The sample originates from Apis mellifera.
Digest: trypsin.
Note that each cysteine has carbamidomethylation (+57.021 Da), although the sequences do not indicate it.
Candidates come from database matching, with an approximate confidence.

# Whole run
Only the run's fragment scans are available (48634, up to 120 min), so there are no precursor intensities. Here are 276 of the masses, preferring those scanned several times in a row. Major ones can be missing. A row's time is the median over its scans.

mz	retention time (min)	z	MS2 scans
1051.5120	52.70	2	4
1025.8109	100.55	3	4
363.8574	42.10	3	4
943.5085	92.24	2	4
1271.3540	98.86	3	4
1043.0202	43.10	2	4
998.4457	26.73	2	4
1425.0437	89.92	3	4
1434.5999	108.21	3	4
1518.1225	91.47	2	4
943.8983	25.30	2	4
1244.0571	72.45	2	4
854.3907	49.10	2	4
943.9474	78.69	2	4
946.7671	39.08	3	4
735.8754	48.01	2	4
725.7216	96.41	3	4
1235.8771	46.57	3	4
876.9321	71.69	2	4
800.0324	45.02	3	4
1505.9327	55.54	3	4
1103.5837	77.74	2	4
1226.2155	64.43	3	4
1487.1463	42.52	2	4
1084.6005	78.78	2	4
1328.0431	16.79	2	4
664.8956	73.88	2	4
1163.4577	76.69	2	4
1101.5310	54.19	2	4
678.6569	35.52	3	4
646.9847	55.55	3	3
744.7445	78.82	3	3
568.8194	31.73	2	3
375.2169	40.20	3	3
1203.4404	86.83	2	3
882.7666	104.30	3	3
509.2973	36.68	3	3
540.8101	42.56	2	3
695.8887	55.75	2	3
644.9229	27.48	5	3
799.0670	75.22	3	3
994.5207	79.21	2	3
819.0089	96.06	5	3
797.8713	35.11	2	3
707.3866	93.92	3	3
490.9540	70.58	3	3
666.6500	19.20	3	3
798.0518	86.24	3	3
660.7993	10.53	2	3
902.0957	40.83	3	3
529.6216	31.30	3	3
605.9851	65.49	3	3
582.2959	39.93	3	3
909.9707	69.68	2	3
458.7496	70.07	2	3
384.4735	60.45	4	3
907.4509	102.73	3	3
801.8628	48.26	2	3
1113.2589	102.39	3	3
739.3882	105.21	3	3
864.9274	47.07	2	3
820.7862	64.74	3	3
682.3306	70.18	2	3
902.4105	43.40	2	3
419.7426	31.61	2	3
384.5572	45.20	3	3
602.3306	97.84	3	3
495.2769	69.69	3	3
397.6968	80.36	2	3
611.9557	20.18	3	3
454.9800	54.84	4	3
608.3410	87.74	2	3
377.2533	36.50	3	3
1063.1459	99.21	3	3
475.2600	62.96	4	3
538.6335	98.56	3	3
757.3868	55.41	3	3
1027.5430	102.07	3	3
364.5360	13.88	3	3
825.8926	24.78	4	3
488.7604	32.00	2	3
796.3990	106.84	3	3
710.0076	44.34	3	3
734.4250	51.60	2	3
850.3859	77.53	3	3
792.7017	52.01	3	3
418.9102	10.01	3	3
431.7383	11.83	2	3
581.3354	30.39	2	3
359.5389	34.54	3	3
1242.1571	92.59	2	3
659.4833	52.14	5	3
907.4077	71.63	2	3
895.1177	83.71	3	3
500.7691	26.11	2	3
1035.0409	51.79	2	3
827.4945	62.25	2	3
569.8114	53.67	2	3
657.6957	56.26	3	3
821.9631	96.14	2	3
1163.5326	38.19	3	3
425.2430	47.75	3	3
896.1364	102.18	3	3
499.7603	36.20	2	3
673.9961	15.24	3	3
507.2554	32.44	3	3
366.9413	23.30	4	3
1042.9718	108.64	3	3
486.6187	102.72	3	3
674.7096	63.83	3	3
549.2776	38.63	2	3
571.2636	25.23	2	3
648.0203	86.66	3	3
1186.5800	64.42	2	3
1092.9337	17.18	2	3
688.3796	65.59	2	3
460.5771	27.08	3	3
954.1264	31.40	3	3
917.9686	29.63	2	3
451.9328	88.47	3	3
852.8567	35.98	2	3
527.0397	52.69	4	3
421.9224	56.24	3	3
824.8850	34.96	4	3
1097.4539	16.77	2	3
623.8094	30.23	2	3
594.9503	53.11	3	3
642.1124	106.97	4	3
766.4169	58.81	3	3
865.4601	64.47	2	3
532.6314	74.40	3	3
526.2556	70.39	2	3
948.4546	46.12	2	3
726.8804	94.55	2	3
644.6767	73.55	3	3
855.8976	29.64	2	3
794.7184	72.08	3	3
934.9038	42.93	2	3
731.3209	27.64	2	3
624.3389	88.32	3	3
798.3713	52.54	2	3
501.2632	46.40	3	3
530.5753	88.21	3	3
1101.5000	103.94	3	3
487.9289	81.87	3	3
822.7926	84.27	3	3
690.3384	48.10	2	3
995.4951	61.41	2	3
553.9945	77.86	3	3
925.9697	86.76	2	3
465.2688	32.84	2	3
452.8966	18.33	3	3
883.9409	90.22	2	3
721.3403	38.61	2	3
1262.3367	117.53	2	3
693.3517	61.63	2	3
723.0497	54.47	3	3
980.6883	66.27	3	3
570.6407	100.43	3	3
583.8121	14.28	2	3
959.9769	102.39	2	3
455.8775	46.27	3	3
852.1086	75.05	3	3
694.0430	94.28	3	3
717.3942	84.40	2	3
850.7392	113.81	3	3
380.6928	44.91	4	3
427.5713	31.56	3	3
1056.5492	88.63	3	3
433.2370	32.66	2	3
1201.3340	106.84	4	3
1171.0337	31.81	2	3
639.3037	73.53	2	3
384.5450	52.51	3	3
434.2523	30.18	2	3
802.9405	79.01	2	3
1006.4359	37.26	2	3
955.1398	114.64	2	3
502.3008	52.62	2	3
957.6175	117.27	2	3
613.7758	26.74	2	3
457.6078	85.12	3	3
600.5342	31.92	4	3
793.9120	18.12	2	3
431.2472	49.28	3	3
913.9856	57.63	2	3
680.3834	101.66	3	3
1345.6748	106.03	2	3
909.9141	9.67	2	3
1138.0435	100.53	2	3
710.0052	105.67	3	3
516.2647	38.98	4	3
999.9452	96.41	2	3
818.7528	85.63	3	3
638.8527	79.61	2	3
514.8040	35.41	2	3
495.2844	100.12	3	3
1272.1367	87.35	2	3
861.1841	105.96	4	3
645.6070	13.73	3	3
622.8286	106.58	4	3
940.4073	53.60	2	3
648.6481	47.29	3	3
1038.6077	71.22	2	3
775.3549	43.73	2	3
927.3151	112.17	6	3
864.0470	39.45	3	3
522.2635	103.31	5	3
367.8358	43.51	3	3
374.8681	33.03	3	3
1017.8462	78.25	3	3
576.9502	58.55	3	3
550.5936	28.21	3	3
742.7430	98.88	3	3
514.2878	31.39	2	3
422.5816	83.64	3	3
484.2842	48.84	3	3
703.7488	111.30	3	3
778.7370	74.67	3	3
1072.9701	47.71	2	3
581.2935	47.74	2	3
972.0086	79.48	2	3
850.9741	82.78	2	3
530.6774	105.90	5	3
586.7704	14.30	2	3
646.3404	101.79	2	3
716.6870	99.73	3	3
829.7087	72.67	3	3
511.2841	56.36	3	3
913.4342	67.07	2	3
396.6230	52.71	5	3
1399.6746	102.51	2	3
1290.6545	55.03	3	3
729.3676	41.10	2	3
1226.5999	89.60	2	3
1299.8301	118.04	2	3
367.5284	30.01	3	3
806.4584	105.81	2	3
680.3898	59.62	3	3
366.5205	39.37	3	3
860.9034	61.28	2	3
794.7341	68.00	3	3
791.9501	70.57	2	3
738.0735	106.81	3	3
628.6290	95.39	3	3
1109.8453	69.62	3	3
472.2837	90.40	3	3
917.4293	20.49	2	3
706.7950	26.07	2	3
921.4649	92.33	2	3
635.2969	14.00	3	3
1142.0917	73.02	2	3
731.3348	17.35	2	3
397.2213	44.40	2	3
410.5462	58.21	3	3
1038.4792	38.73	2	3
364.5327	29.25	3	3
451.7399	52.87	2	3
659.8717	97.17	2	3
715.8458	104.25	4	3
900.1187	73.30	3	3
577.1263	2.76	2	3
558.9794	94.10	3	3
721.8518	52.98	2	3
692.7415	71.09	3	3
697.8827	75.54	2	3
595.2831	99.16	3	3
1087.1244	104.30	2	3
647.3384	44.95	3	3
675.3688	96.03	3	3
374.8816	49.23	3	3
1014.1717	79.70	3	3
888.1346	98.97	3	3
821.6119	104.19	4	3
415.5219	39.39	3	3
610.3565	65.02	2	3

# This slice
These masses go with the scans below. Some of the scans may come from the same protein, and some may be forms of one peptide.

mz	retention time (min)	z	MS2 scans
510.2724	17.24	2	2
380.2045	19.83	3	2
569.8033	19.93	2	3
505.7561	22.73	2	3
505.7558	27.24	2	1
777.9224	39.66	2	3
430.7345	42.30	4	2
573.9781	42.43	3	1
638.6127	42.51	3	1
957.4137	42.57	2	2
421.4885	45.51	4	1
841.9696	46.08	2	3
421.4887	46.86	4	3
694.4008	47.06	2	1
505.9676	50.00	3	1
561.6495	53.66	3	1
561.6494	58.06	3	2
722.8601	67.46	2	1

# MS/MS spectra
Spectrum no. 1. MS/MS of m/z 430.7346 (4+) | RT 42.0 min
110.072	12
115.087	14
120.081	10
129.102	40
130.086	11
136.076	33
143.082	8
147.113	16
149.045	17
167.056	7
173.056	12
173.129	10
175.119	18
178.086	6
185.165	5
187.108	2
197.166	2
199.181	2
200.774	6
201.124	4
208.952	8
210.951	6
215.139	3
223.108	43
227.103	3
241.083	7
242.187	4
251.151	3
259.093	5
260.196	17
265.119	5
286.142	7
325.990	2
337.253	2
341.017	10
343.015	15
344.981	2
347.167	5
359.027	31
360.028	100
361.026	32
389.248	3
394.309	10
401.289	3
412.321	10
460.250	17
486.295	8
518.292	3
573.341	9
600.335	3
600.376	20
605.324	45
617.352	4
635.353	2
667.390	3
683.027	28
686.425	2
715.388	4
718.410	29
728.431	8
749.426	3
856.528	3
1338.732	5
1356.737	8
Fragment assignments: 147.113 y(1)+ | 260.196 y(2)+ | 486.295 y(4)+ | 600.335 y(5)+ | 728.431 y(6)+ | 856.528 y(7)+ | 1356.737 y(11)+ | 201.124 b(2)+ | 129.102 y(1)-H2O+ | 130.086 y(1)-NH3+ | 242.187 y(2)-H2O+ | 1338.732 y(11)-H2O+ | 173.129 a(2)+ | 136.076 Y immonium
Sequence: ISYEEELKKNPELK
Match confidence: 99%
Could also be: -

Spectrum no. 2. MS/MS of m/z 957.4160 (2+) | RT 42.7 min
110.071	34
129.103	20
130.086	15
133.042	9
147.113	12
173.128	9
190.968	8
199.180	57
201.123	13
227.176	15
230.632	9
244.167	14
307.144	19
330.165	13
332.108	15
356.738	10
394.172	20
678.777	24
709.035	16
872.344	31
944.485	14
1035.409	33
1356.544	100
Fragment assignments: 147.113 y(1)+ | 307.144 y(2)+ | 394.172 y(3)+ | 872.344 y(7)+ | 1035.409 y(8)+ | 1356.544 y(11)+ | 678.777 y(11)++ | 227.176 b(2)+ | 129.103 y(1)-H2O+ | 130.086 y(1)-NH3+ | 199.180 a(2)+ | 330.165 internal IDT | 332.108 internal DTD | 110.071 H immonium | 133.042 C(cam) immonium
Sequence: LIDTDPSHYSFEDSCK
Match confidence: 90%
Could also be: -

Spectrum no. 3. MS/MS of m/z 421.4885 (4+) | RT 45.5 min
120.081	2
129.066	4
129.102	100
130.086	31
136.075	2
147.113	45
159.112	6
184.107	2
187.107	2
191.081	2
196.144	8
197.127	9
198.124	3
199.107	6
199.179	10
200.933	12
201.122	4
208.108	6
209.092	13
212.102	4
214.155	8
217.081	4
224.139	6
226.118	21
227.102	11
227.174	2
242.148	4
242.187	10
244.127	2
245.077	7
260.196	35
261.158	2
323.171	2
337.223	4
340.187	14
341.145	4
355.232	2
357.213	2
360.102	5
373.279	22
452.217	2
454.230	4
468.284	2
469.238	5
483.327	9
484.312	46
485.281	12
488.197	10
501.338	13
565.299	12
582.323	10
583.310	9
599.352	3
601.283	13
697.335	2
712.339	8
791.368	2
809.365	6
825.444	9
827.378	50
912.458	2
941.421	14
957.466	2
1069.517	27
Fragment assignments: 147.113 y(1)+ | 260.196 y(2)+ | 373.279 y(3)+ | 501.338 y(4)+ | 469.238 b(4)+ | 582.323 b(5)+ | 825.444 b(7)+ | 1069.517 b(9)+ | 129.102 y(1)-H2O+ | 130.086 y(1)-NH3+ | 242.187 y(2)-H2O+ | 483.327 y(4)-H2O+ | 484.312 y(4)-NH3+ | 226.118 b(2)-NH3+ | 323.171 b(3)-NH3+ | 452.217 b(4)-NH3+ | 565.299 b(5)-NH3+ | 184.107 internal NP-CO | 199.107 internal PE-CO | 199.179 internal IL-CO | 209.092 internal PE-H2O | 212.102 internal NP | 214.155 internal IQ-CO | 217.081 internal DE-CO | 227.102 internal PE | 227.174 internal IL | 242.148 internal IQ | 244.127 internal KD | 245.077 internal DE | 340.187 internal PEL | 341.145 internal NPE | 355.232 internal IQI | 357.213 internal LKD | 360.102 internal DED | 454.230 internal NPEL | 488.197 internal KDED | 583.310 internal PELKD
Sequence: KNPELKDEDIQILK
Match confidence: 99%
Could also be: -

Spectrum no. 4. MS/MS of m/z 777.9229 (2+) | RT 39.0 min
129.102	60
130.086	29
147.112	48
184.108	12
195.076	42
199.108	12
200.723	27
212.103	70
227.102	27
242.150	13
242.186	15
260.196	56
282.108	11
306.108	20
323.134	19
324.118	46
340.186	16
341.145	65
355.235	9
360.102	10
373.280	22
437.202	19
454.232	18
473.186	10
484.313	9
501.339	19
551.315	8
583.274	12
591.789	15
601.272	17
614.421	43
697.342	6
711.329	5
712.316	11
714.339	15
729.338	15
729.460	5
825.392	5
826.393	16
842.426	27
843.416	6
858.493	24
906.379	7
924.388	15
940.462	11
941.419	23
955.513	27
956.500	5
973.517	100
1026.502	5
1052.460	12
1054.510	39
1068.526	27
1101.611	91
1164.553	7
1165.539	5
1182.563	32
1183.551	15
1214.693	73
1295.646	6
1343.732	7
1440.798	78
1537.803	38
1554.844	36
Compared with scan 3, the neutral mass is about 128.09 Da lighter. Recurring here: that scan's y(1)+, y(2)+, y(3)+ and y(4)+. Shifted by that mass: scan 3's b(4)+ to 341.145 (b(3)+ here), b(5)+ to 454.232 (b(4)+ here), b(7)+ to 697.342 (b(6)+ here), b(9)+ to 941.419 (b(8)+ here).
Fragment assignments: 147.112 y(1)+ | 260.196 y(2)+ | 373.280 y(3)+ | 501.339 y(4)+ | 614.421 y(5)+ | 858.493 y(7)+ | 973.517 y(8)+ | 1101.611 y(9)+ | 551.315 y(9)++ | 1214.693 y(10)+ | 1343.732 y(11)+ | 1440.798 y(12)+ | 212.103 b(2)+ | 341.145 b(3)+ | 454.232 b(4)+ | 697.342 b(6)+ | 826.393 b(7)+ | 941.419 b(8)+ | 1054.510 b(9)+ | 1182.563 b(10)+ | 591.789 b(10)++ | 1295.646 b(11)+ | 129.102 y(1)-H2O+ | 130.086 y(1)-NH3+ | 242.186 y(2)-H2O+ | 484.313 y(4)-NH3+ | 955.513 y(8)-H2O+ | 956.500 y(8)-NH3+ | 195.076 b(2)-NH3+ | 323.134 b(3)-H2O+ | 324.118 b(3)-NH3+ | 437.202 b(4)-NH3+ | 924.388 b(8)-NH3+ | 1164.553 b(10)-H2O+ | 1165.539 b(10)-NH3+ | 583.274 b(10)-NH3++ | 184.108 a(2)+ | 1026.502 a(9)+ | 1554.844 prec+ | 199.108 internal PE-CO | 227.102 internal PE | 242.150 internal IQ | 340.186 internal PEL | 355.235 internal IQI | 360.102 internal DED | 473.186 internal DEDI
Sequence: NPELKDEDIQILK
Match confidence: 99%
Could also be: -

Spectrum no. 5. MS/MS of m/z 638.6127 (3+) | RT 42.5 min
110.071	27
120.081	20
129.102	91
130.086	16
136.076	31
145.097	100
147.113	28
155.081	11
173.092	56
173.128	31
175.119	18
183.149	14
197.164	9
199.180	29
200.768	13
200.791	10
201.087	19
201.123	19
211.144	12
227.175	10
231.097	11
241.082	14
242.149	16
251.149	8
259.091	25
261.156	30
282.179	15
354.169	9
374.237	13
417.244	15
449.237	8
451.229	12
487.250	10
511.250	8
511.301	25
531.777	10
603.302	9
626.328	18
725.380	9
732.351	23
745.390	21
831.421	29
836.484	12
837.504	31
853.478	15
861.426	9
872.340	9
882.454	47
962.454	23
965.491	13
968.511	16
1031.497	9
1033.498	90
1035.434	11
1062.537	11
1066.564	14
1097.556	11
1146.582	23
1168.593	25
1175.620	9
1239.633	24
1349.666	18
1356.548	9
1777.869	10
The same neutral mass as scan 2, in a different charge state and at about the same time. The peaks in common include scan 2's b(2)+, y(1)+, y(7)+ and y(11)+.
Fragment assignments: 147.113 y(1)+ | 872.340 y(7)+ | 1356.548 y(11)+ | 227.175 b(2)+ | 129.102 y(1)-H2O+ | 130.086 y(1)-NH3+ | 861.426 b(8)-H2O+ | 199.180 a(2)+ | 110.071 H immonium | 120.081 F immonium | 136.076 Y immonium
Sequence: LIDTDPSHYSFEDSCK
Match confidence: 90%
Could also be: -

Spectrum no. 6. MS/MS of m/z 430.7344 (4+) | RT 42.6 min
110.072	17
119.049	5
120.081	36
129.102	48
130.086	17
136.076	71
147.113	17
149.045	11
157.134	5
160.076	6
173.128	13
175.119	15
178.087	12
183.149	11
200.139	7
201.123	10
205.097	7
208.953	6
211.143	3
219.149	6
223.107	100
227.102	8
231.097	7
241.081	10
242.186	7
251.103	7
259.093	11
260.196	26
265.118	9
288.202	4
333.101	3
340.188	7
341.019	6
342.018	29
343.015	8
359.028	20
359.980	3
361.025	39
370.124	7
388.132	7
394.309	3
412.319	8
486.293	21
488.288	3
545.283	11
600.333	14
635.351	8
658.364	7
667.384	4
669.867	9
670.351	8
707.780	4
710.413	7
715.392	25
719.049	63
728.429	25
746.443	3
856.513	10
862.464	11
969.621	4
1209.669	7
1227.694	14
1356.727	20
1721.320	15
Same precursor as scan 1. Recurring here: that scan's b(2)+, y(1)+, y(2)+, y(4)+, y(5)+, y(6)+ and y(11)+.
Fragment assignments: 147.113 y(1)+ | 260.196 y(2)+ | 486.293 y(4)+ | 600.333 y(5)+ | 728.429 y(6)+ | 1227.694 y(10)+ | 1356.727 y(11)+ | 201.123 b(2)+ | 129.102 y(1)-H2O+ | 130.086 y(1)-NH3+ | 242.186 y(2)-H2O+ | 710.413 y(6)-H2O+ | 1209.669 y(10)-H2O+ | 669.867 y(11)-H2O++ | 670.351 y(11)-NH3++ | 173.128 a(2)+ | 340.188 internal PEL | 370.124 internal EEE-H2O | 388.132 internal EEE | 136.076 Y immonium
Sequence: ISYEEELKKNPELK
Match confidence: 99%
Could also be: -

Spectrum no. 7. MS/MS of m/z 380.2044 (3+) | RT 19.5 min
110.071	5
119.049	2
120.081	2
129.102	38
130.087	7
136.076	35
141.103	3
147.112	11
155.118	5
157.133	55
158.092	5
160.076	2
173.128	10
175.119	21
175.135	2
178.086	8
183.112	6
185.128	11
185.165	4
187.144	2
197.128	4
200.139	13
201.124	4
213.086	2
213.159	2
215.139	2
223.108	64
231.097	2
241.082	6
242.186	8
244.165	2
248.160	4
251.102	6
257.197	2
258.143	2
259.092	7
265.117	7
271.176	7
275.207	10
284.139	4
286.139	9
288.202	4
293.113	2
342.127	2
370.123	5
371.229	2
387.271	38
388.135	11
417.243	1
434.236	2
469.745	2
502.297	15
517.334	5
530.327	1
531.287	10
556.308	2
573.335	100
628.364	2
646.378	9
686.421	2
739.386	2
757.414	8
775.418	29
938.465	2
Relative to scan 6, this peptide measures about 581.32 Da lighter. Shared peaks include that scan's b(2)+ and y(1)+. Moved by the same mass: scan 6's y(10)+ to 646.378 (y(5)+ here), y(11)+ to 775.418 (y(6)+ here).
Fragment assignments: 147.112 y(1)+ | 275.207 y(2)+ | 517.334 y(4)+ | 646.378 y(5)+ | 775.418 y(6)+ | 469.745 y(7)++ | 201.124 b(2)+ | 129.102 y(1)-H2O+ | 130.087 y(1)-NH3+ | 257.197 y(2)-H2O+ | 628.364 y(5)-H2O+ | 757.414 y(6)-H2O+ | 183.112 b(2)-H2O+ | 173.128 a(2)+ | 370.123 internal EEE-H2O | 371.229 internal ELK | 388.135 internal EEE | 136.076 Y immonium
Sequence: ISYEEELKK
Match confidence: 99%
Could also be: -

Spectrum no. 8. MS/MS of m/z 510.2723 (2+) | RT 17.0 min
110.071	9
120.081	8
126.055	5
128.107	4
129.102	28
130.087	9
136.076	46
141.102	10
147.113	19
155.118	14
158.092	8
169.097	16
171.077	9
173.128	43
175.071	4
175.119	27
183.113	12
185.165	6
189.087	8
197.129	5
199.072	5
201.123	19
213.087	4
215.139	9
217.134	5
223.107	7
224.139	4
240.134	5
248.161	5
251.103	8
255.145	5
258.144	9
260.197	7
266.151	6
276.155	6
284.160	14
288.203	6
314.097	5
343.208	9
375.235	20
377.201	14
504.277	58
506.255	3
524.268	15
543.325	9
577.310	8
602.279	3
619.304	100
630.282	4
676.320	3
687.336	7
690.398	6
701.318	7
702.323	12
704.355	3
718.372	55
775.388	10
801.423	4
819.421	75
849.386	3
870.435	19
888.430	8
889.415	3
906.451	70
Fragment assignments: 175.119 y(1)+ | 288.203 y(2)+ | 375.235 y(3)+ | 504.277 y(4)+ | 619.304 y(5)+ | 718.372 y(6)+ | 819.421 y(7)+ | 906.451 y(8)+ | 201.123 b(2)+ | 158.092 y(1)-NH3+ | 602.279 y(5)-NH3+ | 183.113 b(2)-H2O+ | 284.160 b(3)-H2O+ | 173.128 a(2)+ | 171.077 internal ST-H2O | 189.087 internal ST
Sequence: LSTVDESLR
Match confidence: 99%
Could also be: -

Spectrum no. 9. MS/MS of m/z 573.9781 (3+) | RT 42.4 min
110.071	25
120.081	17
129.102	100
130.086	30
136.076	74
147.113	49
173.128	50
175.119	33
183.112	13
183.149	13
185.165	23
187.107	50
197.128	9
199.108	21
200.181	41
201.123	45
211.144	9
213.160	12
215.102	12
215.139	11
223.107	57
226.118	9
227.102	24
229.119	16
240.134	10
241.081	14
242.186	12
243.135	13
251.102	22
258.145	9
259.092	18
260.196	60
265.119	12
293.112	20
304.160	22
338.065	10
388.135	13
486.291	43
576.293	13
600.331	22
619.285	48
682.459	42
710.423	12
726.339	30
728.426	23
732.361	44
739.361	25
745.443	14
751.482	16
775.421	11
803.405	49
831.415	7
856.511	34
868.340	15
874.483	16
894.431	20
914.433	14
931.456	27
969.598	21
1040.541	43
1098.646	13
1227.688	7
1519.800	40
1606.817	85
Same neutral mass as scan 1, in a different charge state and at about the same time. Shared peaks include scan 1's b(2)+, y(1)+, y(2)+, y(4)+, y(5)+, y(6)+ and y(7)+.
Fragment assignments: 147.113 y(1)+ | 260.196 y(2)+ | 486.291 y(4)+ | 600.331 y(5)+ | 728.426 y(6)+ | 856.511 y(7)+ | 969.598 y(8)+ | 1098.646 y(9)+ | 1227.688 y(10)+ | 1519.800 y(12)+ | 1606.817 y(13)+ | 201.123 b(2)+ | 129.102 y(1)-H2O+ | 130.086 y(1)-NH3+ | 242.186 y(2)-H2O+ | 710.423 y(6)-H2O+ | 183.112 b(2)-H2O+ | 173.128 a(2)+ | 388.135 internal EEE | 136.076 Y immonium
Sequence: ISYEEELKKNPELK
Match confidence: 99%
Could also be: -

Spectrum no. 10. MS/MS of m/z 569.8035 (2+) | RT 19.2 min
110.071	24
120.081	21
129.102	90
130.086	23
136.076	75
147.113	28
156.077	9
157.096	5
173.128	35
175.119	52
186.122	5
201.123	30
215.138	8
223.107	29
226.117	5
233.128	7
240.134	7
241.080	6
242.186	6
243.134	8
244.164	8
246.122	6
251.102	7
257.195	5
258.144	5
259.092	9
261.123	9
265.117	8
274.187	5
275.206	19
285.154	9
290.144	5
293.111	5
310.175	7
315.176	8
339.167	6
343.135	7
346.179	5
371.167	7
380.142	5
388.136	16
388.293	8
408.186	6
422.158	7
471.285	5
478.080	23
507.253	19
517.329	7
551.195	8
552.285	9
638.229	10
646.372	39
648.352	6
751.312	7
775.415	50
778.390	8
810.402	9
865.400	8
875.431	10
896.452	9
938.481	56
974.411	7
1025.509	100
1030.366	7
The same neutral mass as scan 7, at another charge and at about the same time. Shared peaks include scan 7's b(2)+, y(1)+, y(2)+, y(4)+, y(5)+ and y(6)+.
Fragment assignments: 147.113 y(1)+ | 275.206 y(2)+ | 388.293 y(3)+ | 517.329 y(4)+ | 646.372 y(5)+ | 775.415 y(6)+ | 938.481 y(7)+ | 1025.509 y(8)+ | 201.123 b(2)+ | 751.312 b(6)+ | 129.102 y(1)-H2O+ | 130.086 y(1)-NH3+ | 257.195 y(2)-H2O+ | 315.176 y(5)-NH3++ | 346.179 b(3)-H2O+ | 173.128 a(2)+ | 215.138 internal EL-CO | 223.107 internal SY-CO | 241.080 internal EE-H2O | 242.186 internal LK | 243.134 internal EL | 251.102 internal SY | 259.092 internal EE | 265.117 internal YE-CO | 293.111 internal YE | 380.142 internal SYE | 388.136 internal EEE | 551.195 internal YEEE | 136.076 Y immonium
Sequence: ISYEEELKK
Match confidence: 99%
Could also be: -

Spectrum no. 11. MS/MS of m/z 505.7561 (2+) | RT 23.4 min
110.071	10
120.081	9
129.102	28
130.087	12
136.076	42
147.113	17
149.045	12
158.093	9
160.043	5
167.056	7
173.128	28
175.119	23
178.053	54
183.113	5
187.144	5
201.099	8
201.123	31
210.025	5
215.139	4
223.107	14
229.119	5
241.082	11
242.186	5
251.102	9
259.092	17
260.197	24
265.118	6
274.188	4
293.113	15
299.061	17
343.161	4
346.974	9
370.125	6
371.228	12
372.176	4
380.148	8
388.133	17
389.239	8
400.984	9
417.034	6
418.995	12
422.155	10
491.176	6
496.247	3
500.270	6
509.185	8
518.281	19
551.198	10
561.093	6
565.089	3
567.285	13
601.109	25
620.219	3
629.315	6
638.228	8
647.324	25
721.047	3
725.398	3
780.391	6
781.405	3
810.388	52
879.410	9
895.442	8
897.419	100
Against scan 7, the neutral mass is about 128.09 Da lighter. Shared peaks include scan 7's b(2)+ and y(1)+. Shifted by that mass: scan 7's y(4)+ to 389.239 (y(3)+ here), y(5)+ to 518.281 (y(4)+ here), y(6)+ to 647.324 (y(5)+ here).
Fragment assignments: 147.113 y(1)+ | 260.197 y(2)+ | 389.239 y(3)+ | 518.281 y(4)+ | 647.324 y(5)+ | 810.388 y(6)+ | 897.419 y(7)+ | 201.123 b(2)+ | 129.102 y(1)-H2O+ | 130.087 y(1)-NH3+ | 242.186 y(2)-H2O+ | 371.228 y(3)-H2O+ | 500.270 y(4)-H2O+ | 629.315 y(5)-H2O+ | 879.410 y(7)-H2O+ | 183.113 b(2)-H2O+ | 173.128 a(2)+ | 223.107 internal SY-CO | 241.082 internal EE-H2O | 251.102 internal SY | 259.092 internal EE | 265.118 internal YE-CO | 293.113 internal YE | 370.125 internal EEE-H2O | 372.176 internal EEL | 380.148 internal SYE | 388.133 internal EEE | 422.155 internal YEE | 509.185 internal SYEE | 551.198 internal YEEE | 136.076 Y immonium
Sequence: ISYEEELK
Match confidence: 99%
Could also be: -

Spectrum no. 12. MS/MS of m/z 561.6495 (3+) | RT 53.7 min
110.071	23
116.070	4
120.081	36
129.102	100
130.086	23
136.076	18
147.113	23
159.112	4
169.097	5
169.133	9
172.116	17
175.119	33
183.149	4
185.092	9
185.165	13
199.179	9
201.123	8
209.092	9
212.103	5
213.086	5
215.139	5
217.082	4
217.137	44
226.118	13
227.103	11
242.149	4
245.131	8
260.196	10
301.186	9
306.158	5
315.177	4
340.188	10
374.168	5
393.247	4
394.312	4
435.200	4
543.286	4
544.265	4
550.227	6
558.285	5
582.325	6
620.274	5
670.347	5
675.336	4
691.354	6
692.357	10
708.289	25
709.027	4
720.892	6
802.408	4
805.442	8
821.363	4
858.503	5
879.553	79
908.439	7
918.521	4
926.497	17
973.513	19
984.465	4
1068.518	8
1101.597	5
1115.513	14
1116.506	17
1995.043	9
Same neutral mass as scan 3, in a different charge state, but 8 min later. Recurring here: that scan's b(5)+, y(1)+ and y(2)+.
Fragment assignments: 147.113 y(1)+ | 260.196 y(2)+ | 858.503 y(7)+ | 973.513 y(8)+ | 1101.597 y(9)+ | 720.892 y(12)++ | 582.325 b(5)+ | 129.102 y(1)-H2O+ | 130.086 y(1)-NH3+ | 226.118 b(2)-NH3+
Sequence: KNPELKDEDIQILK
Match confidence: 90%
Could also be: -

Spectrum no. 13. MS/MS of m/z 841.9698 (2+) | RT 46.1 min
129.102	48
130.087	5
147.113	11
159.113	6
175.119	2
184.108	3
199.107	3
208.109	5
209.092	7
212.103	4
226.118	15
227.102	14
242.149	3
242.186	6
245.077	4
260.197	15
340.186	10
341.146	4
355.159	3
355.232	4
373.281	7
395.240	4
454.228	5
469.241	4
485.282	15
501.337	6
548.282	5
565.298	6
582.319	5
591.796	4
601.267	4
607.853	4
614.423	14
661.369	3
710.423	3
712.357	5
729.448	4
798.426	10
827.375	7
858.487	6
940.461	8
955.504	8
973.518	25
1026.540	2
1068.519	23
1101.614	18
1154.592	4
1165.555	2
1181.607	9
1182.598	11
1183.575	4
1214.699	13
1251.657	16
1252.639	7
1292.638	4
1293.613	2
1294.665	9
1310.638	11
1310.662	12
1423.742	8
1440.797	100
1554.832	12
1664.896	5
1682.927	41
The same neutral mass as scan 3, at another charge. Shared peaks include that scan's b(4)+, b(5)+, y(1)+, y(2)+, y(3)+ and y(4)+.
Fragment assignments: 147.113 y(1)+ | 260.197 y(2)+ | 373.281 y(3)+ | 501.337 y(4)+ | 614.423 y(5)+ | 729.448 y(6)+ | 858.487 y(7)+ | 973.518 y(8)+ | 1101.614 y(9)+ | 1214.699 y(10)+ | 607.853 y(10)++ | 1440.797 y(12)+ | 1554.832 y(13)+ | 469.241 b(4)+ | 582.319 b(5)+ | 710.423 b(6)+ | 1182.598 b(10)+ | 591.796 b(10)++ | 1310.662 b(11)+ | 1423.742 b(12)+ | 129.102 y(1)-H2O+ | 130.087 y(1)-NH3+ | 242.186 y(2)-H2O+ | 955.504 y(8)-H2O+ | 226.118 b(2)-NH3+ | 565.298 b(5)-NH3+ | 1292.638 b(11)-H2O+ | 1682.927 prec+ | 184.108 internal NP-CO | 199.107 internal PE-CO | 209.092 internal PE-H2O | 212.103 internal NP | 227.102 internal PE | 242.149 internal IQ | 245.077 internal DE | 340.186 internal PEL | 341.146 internal NPE | 355.232 internal IQI | 454.228 internal NPEL
Sequence: KNPELKDEDIQILK
Match confidence: 99%
Could also be: -

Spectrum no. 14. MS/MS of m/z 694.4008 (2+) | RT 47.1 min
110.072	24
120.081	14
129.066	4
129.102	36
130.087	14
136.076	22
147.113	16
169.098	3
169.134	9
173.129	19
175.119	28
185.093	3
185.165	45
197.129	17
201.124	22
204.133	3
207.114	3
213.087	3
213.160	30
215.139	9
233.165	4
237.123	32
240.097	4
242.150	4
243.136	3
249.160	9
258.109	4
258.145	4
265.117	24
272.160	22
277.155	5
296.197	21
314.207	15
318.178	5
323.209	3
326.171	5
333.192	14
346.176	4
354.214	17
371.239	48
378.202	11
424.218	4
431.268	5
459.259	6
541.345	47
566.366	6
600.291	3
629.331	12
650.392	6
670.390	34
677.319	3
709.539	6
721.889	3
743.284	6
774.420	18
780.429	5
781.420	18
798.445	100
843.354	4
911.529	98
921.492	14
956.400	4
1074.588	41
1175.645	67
Fragment assignments: 175.119 y(1)+ | 371.239 y(3)+ | 541.345 y(5)+ | 670.390 y(6)+ | 798.445 y(7)+ | 911.529 y(8)+ | 1074.588 y(9)+ | 1175.645 y(10)+ | 213.160 b(2)+ | 314.207 b(3)+ | 354.214 y(3)-NH3+ | 780.429 y(7)-H2O+ | 781.420 y(7)-NH3+ | 296.197 b(3)-H2O+ | 459.259 b(4)-H2O+ | 185.165 a(2)+ | 169.134 internal PV-CO | 173.129 internal VT-CO | 197.129 internal PV | 201.124 internal VT | 237.123 internal TY-CO | 240.097 internal QE-H2O | 242.150 internal IQ | 249.160 internal YI-CO | 258.109 internal QE | 265.117 internal TY | 277.155 internal YI | 378.202 internal TYI | 136.076 Y immonium
Sequence: LVTYIQEGIPVR
Match confidence: 99%
Could also be: -

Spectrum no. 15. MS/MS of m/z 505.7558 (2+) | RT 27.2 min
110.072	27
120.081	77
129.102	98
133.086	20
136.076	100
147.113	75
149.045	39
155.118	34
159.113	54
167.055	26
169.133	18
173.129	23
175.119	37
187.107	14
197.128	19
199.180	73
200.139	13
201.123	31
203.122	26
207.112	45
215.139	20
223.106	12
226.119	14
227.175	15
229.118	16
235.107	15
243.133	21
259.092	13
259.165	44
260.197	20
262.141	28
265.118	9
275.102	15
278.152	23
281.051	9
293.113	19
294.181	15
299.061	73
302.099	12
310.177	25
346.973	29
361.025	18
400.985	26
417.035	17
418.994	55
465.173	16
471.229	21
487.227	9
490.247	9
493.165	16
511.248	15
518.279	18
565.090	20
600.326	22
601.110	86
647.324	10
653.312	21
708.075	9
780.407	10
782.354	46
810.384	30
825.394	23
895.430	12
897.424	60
The same precursor as scan 11, but 4 min later. Shared peaks include that scan's b(2)+, y(1)+, y(2)+, y(4)+, y(5)+, y(6)+ and y(7)+.
Fragment assignments: 147.113 y(1)+ | 260.197 y(2)+ | 518.279 y(4)+ | 647.324 y(5)+ | 810.384 y(6)+ | 897.424 y(7)+ | 201.123 b(2)+ | 129.102 y(1)-H2O+ | 173.129 a(2)+ | 136.076 Y immonium
Sequence: ISYEEELK
Match confidence: 99%
Could also be: -

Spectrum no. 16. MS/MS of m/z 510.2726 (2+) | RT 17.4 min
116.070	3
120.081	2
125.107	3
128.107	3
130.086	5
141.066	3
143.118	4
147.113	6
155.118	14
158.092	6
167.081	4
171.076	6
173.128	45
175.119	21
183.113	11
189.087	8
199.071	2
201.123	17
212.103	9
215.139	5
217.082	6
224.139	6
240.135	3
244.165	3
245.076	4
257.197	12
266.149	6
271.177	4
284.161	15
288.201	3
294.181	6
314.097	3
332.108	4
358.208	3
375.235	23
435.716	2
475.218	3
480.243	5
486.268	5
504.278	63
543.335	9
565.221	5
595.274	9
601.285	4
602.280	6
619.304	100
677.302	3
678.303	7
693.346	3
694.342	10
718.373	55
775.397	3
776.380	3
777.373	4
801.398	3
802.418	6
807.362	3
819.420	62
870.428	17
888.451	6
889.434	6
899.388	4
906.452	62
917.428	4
Same precursor as scan 8 and at about the same time. Shared peaks include that scan's y(1)+, y(2)+, y(3)+, y(4)+, y(5)+, y(6)+, y(7)+ and y(8)+.
Fragment assignments: 175.119 y(1)+ | 288.201 y(2)+ | 375.235 y(3)+ | 504.278 y(4)+ | 619.304 y(5)+ | 718.373 y(6)+ | 819.420 y(7)+ | 906.452 y(8)+ | 201.123 b(2)+ | 158.092 y(1)-NH3+ | 271.177 y(2)-NH3+ | 358.208 y(3)-NH3+ | 486.268 y(4)-H2O+ | 602.280 y(5)-NH3+ | 183.113 b(2)-H2O+ | 284.161 b(3)-H2O+ | 173.128 a(2)+ | 171.076 internal ST-H2O | 189.087 internal ST | 199.071 internal ES-H2O | 217.082 internal ES | 245.076 internal DE | 314.097 internal DES-H2O | 332.108 internal DES
Sequence: LSTVDESLR
Match confidence: 99%
Could also be: -

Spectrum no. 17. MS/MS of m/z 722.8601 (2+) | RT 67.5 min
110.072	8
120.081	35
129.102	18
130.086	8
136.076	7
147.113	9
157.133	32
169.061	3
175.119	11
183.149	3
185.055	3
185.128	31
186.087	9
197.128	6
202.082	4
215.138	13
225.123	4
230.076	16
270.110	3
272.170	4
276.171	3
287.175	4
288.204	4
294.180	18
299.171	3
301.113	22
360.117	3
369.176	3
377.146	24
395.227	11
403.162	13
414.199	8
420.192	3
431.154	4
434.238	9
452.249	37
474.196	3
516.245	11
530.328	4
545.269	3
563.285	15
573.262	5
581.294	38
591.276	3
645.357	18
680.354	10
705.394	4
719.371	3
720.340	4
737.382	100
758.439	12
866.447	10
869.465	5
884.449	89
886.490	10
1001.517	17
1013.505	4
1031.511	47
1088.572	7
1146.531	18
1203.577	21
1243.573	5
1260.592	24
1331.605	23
Fragment assignments: 147.113 y(1)+ | 294.180 y(2)+ | 395.227 y(3)+ | 452.249 y(4)+ | 581.294 y(5)+ | 680.354 y(6)+ | 737.382 y(7)+ | 884.449 y(8)+ | 1031.511 y(9)+ | 1146.531 y(10)+ | 1260.592 y(11)+ | 1331.605 y(12)+ | 185.128 b(2)+ | 299.171 b(3)+ | 414.199 b(4)+ | 129.102 y(1)-H2O+ | 130.086 y(1)-NH3+ | 276.171 y(2)-H2O+ | 434.238 y(4)-H2O+ | 563.285 y(5)-H2O+ | 719.371 y(7)-H2O+ | 866.447 y(8)-H2O+ | 1013.505 y(9)-H2O+ | 1243.573 y(11)-NH3+ | 157.133 a(2)+ | 186.087 internal AN | 202.082 internal ND-CO | 230.076 internal ND | 301.113 internal AND | 377.146 internal NDF | 120.081 F immonium
Sequence: IANDFFGVEGTFK
Match confidence: 99%
Could also be: -

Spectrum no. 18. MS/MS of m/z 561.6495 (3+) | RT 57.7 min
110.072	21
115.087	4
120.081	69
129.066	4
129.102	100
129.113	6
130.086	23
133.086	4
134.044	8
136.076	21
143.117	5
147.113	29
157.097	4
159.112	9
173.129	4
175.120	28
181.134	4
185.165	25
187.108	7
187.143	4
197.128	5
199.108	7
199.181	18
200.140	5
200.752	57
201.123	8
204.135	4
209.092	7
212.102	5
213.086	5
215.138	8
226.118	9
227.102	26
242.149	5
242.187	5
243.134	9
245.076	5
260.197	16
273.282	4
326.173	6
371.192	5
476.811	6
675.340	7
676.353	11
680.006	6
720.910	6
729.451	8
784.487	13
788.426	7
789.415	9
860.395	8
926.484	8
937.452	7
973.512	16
Same precursor as scan 12, but 4 min later. Recurring here: scan 12's y(1)+, y(2)+ and y(8)+.
Fragment assignments: 147.113 y(1)+ | 260.197 y(2)+ | 187.143 y(3)++ | 729.451 y(6)+ | 973.512 y(8)+ | 720.910 y(12)++ | 129.102 y(1)-H2O+ | 130.086 y(1)-NH3+ | 242.187 y(2)-H2O+ | 226.118 b(2)-NH3+ | 937.452 b(8)-NH3+
Sequence: KNPELKDEDIQILK
Match confidence: 90%
Could also be: -

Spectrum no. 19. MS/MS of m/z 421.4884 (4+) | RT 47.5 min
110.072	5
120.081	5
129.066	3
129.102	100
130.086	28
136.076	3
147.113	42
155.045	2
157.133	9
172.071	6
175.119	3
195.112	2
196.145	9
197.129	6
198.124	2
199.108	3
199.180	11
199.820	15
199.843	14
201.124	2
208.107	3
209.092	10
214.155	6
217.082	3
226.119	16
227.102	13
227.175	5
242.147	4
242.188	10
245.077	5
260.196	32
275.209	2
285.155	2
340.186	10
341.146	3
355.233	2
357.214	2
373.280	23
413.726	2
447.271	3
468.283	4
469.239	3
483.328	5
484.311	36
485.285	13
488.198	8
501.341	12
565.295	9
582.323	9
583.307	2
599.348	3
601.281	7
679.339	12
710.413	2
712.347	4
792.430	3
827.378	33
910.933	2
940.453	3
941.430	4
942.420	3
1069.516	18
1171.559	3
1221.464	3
Same precursor as scan 3, but 2 min later. The peaks in common include that scan's b(4)+, b(5)+, b(9)+, y(1)+, y(2)+, y(3)+ and y(4)+.
Fragment assignments: 147.113 y(1)+ | 260.196 y(2)+ | 373.280 y(3)+ | 501.341 y(4)+ | 469.239 b(4)+ | 582.323 b(5)+ | 710.413 b(6)+ | 1069.516 b(9)+ | 129.102 y(1)-H2O+ | 130.086 y(1)-NH3+ | 242.188 y(2)-H2O+ | 483.328 y(4)-H2O+ | 484.311 y(4)-NH3+ | 226.119 b(2)-NH3+ | 565.295 b(5)-NH3+ | 340.186 internal PEL | 341.146 internal NPE | 355.233 internal IQI | 357.214 internal LKD | 468.283 internal PELK | 488.198 internal KDED | 583.307 internal PELKD | 712.347 internal PELKDE
Sequence: KNPELKDEDIQILK
Match confidence: 99%
Could also be: -

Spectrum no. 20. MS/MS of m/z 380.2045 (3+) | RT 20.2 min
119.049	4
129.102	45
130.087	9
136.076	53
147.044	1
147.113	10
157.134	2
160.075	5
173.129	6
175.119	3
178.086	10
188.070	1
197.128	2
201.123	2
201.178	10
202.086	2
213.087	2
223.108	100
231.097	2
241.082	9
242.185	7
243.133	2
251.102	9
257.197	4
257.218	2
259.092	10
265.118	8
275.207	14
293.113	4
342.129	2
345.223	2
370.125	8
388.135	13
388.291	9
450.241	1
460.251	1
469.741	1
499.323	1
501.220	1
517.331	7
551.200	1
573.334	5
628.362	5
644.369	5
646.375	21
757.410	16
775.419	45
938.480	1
The same precursor as scan 7. Shared peaks include that scan's b(2)+, y(1)+, y(2)+, y(4)+, y(5)+, y(6)+ and y(7)++.
Fragment assignments: 147.113 y(1)+ | 275.207 y(2)+ | 388.291 y(3)+ | 517.331 y(4)+ | 646.375 y(5)+ | 775.419 y(6)+ | 938.480 y(7)+ | 469.741 y(7)++ | 201.123 b(2)+ | 129.102 y(1)-H2O+ | 130.087 y(1)-NH3+ | 257.197 y(2)-H2O+ | 499.323 y(4)-H2O+ | 628.362 y(5)-H2O+ | 757.410 y(6)-H2O+ | 173.129 a(2)+ | 223.108 internal SY-CO | 231.097 internal EE-CO | 241.082 internal EE-H2O | 242.185 internal LK | 243.133 internal EL | 251.102 internal SY | 259.092 internal EE | 265.118 internal YE-CO | 293.113 internal YE | 370.125 internal EEE-H2O | 388.135 internal EEE | 501.220 internal EEEL | 551.200 internal YEEE | 136.076 Y immonium
Sequence: ISYEEELKK
Match confidence: 99%
Could also be: -

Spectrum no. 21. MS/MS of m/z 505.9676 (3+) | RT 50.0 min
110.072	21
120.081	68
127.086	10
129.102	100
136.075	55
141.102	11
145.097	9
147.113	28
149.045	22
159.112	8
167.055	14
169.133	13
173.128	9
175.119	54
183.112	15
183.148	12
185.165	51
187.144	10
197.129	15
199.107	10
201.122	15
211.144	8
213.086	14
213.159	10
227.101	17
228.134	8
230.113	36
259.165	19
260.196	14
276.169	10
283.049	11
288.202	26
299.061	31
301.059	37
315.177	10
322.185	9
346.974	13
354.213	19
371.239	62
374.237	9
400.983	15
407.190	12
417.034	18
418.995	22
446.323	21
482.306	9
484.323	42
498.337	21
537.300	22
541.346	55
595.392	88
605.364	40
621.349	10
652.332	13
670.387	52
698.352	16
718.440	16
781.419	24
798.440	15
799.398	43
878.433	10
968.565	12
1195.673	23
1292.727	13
Compared with scan 14, this peptide measures about 128.09 Da heavier. Shared peaks include scan 14's y(1)+, y(3)+, y(5)+, y(6)+ and y(7)+.
Fragment assignments: 175.119 y(1)+ | 371.239 y(3)+ | 484.323 y(4)+ | 541.346 y(5)+ | 670.387 y(6)+ | 798.440 y(7)+ | 605.364 b(5)+ | 354.213 y(3)-NH3+ | 781.419 y(7)-NH3+ | 136.075 Y immonium
Sequence: KLVTYIQEGIPVR
Match confidence: 99%
Could also be: -

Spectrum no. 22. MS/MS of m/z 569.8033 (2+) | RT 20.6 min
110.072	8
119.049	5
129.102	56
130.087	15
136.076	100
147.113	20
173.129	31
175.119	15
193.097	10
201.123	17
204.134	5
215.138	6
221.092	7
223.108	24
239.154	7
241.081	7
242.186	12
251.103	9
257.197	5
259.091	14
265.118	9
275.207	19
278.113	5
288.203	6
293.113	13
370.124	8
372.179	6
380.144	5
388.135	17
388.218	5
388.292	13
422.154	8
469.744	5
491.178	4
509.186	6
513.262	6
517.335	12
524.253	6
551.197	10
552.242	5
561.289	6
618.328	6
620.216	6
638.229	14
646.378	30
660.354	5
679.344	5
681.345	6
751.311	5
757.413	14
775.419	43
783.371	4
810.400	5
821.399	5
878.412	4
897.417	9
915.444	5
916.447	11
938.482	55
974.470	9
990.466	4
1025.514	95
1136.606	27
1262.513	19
The same neutral mass as scan 20, at another charge and at about the same time. Shared peaks include scan 20's y(1)+, y(2)+, y(3)+, y(4)+, y(5)+, y(6)+, y(7)+ and y(7)++.
Fragment assignments: 147.113 y(1)+ | 275.207 y(2)+ | 388.292 y(3)+ | 517.335 y(4)+ | 646.378 y(5)+ | 775.419 y(6)+ | 938.482 y(7)+ | 469.744 y(7)++ | 1025.514 y(8)+ | 513.262 y(8)++ | 201.123 b(2)+ | 751.311 b(6)+ | 129.102 y(1)-H2O+ | 130.087 y(1)-NH3+ | 257.197 y(2)-H2O+ | 757.413 y(6)-H2O+ | 173.129 a(2)+ | 561.289 prec-NH3++ | 223.108 internal SY-CO | 241.081 internal EE-H2O | 242.186 internal LK | 251.103 internal SY | 259.091 internal EE | 265.118 internal YE-CO | 293.113 internal YE | 370.124 internal EEE-H2O | 372.179 internal EEL | 380.144 internal SYE | 388.135 internal EEE | 422.154 internal YEE | 509.186 internal SYEE | 551.197 internal YEEE | 136.076 Y immonium
Sequence: ISYEEELKK
Match confidence: 99%
Could also be: -

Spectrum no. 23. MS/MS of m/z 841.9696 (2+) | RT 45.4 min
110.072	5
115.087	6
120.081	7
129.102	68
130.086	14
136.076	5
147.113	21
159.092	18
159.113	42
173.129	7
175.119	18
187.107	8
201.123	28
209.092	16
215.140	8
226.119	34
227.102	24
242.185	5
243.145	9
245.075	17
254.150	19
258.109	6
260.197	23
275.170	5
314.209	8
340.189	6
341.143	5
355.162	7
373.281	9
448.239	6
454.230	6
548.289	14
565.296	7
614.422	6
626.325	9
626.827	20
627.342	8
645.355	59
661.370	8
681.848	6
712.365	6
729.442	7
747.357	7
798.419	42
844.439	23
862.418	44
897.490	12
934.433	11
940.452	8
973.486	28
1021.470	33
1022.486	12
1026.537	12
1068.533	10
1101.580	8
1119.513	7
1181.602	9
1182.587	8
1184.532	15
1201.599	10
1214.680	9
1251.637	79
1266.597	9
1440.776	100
The same neutral mass as scan 19, in a different charge state, but 2 min earlier. Shared peaks include scan 19's y(1)+, y(2)+ and y(3)+.
Fragment assignments: 147.113 y(1)+ | 260.197 y(2)+ | 373.281 y(3)+ | 614.422 y(5)+ | 729.442 y(6)+ | 1214.680 y(10)+ | 1440.776 y(12)+ | 243.145 b(2)+ | 1182.587 b(10)+ | 712.365 b(12)++ | 129.102 y(1)-H2O+ | 130.086 y(1)-NH3+ | 242.185 y(2)-H2O+ | 226.119 b(2)-NH3+ | 565.296 b(5)-NH3+ | 341.143 internal NPE | 454.230 internal NPEL
Sequence: KNPELKDEDIQILK
Match confidence: 99%
Could also be: -

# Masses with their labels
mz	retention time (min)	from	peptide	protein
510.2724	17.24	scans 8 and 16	LSTVDESLR	Uncharacterized protein LOC413056 (A0A7M7MY60)
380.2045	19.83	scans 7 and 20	ISYEEELKK	Uncharacterized protein LOC413056 (A0A7M7MY60)
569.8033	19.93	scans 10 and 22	ISYEEELKK	Uncharacterized protein LOC413056 (A0A7M7MY60)
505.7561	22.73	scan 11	ISYEEELK	Uncharacterized protein LOC413056 (A0A7M7MY60)
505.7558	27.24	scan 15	ISYEEELK	Uncharacterized protein LOC413056 (A0A7M7MY60)
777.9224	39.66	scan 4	NPELKDEDIQILK	Uncharacterized protein LOC413056 (A0A7M7MY60)
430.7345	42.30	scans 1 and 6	ISYEEELKKNPELK	Uncharacterized protein LOC413056 (A0A7M7MY60)
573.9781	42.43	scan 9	ISYEEELKKNPELK	Uncharacterized protein LOC413056 (A0A7M7MY60)
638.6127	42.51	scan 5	LIDTDPSHYSFEDSCK	Uncharacterized protein LOC413056 (A0A7M7MY60)
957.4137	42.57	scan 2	LIDTDPSHYSFEDSCK	Uncharacterized protein LOC413056 (A0A7M7MY60)
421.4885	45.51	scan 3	KNPELKDEDIQILK	Uncharacterized protein LOC413056 (A0A7M7MY60)
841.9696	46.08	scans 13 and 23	KNPELKDEDIQILK	Uncharacterized protein LOC413056 (A0A7M7MY60)
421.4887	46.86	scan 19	KNPELKDEDIQILK	Uncharacterized protein LOC413056 (A0A7M7MY60)
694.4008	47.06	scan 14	LVTYIQEGIPVR	Uncharacterized protein LOC413056 (A0A7M7MY60)
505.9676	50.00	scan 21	KLVTYIQEGIPVR	Uncharacterized protein LOC413056 (A0A7M7MY60)
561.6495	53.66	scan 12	KNPELKDEDIQILK	Uncharacterized protein LOC413056 (A0A7M7MY60)
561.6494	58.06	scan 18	KNPELKDEDIQILK	Uncharacterized protein LOC413056 (A0A7M7MY60)
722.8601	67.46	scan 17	IANDFFGVEGTFK	Uncharacterized protein LOC413056 (A0A7M7MY60)

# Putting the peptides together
- Scans 1, 2, 3, 4, 5, 6, 7, 8, 9, 10, 11, 12, 13, 14, 15, 16, 17, 18, 19, 20, 21, 22 and 23: 10 peptides of Uncharacterized protein LOC413056 (LOC413056, A0A7M7MY60). These scans cover residues 203-218, 261-273, 358-366, 372-384 and 424-445 of its 717 residues.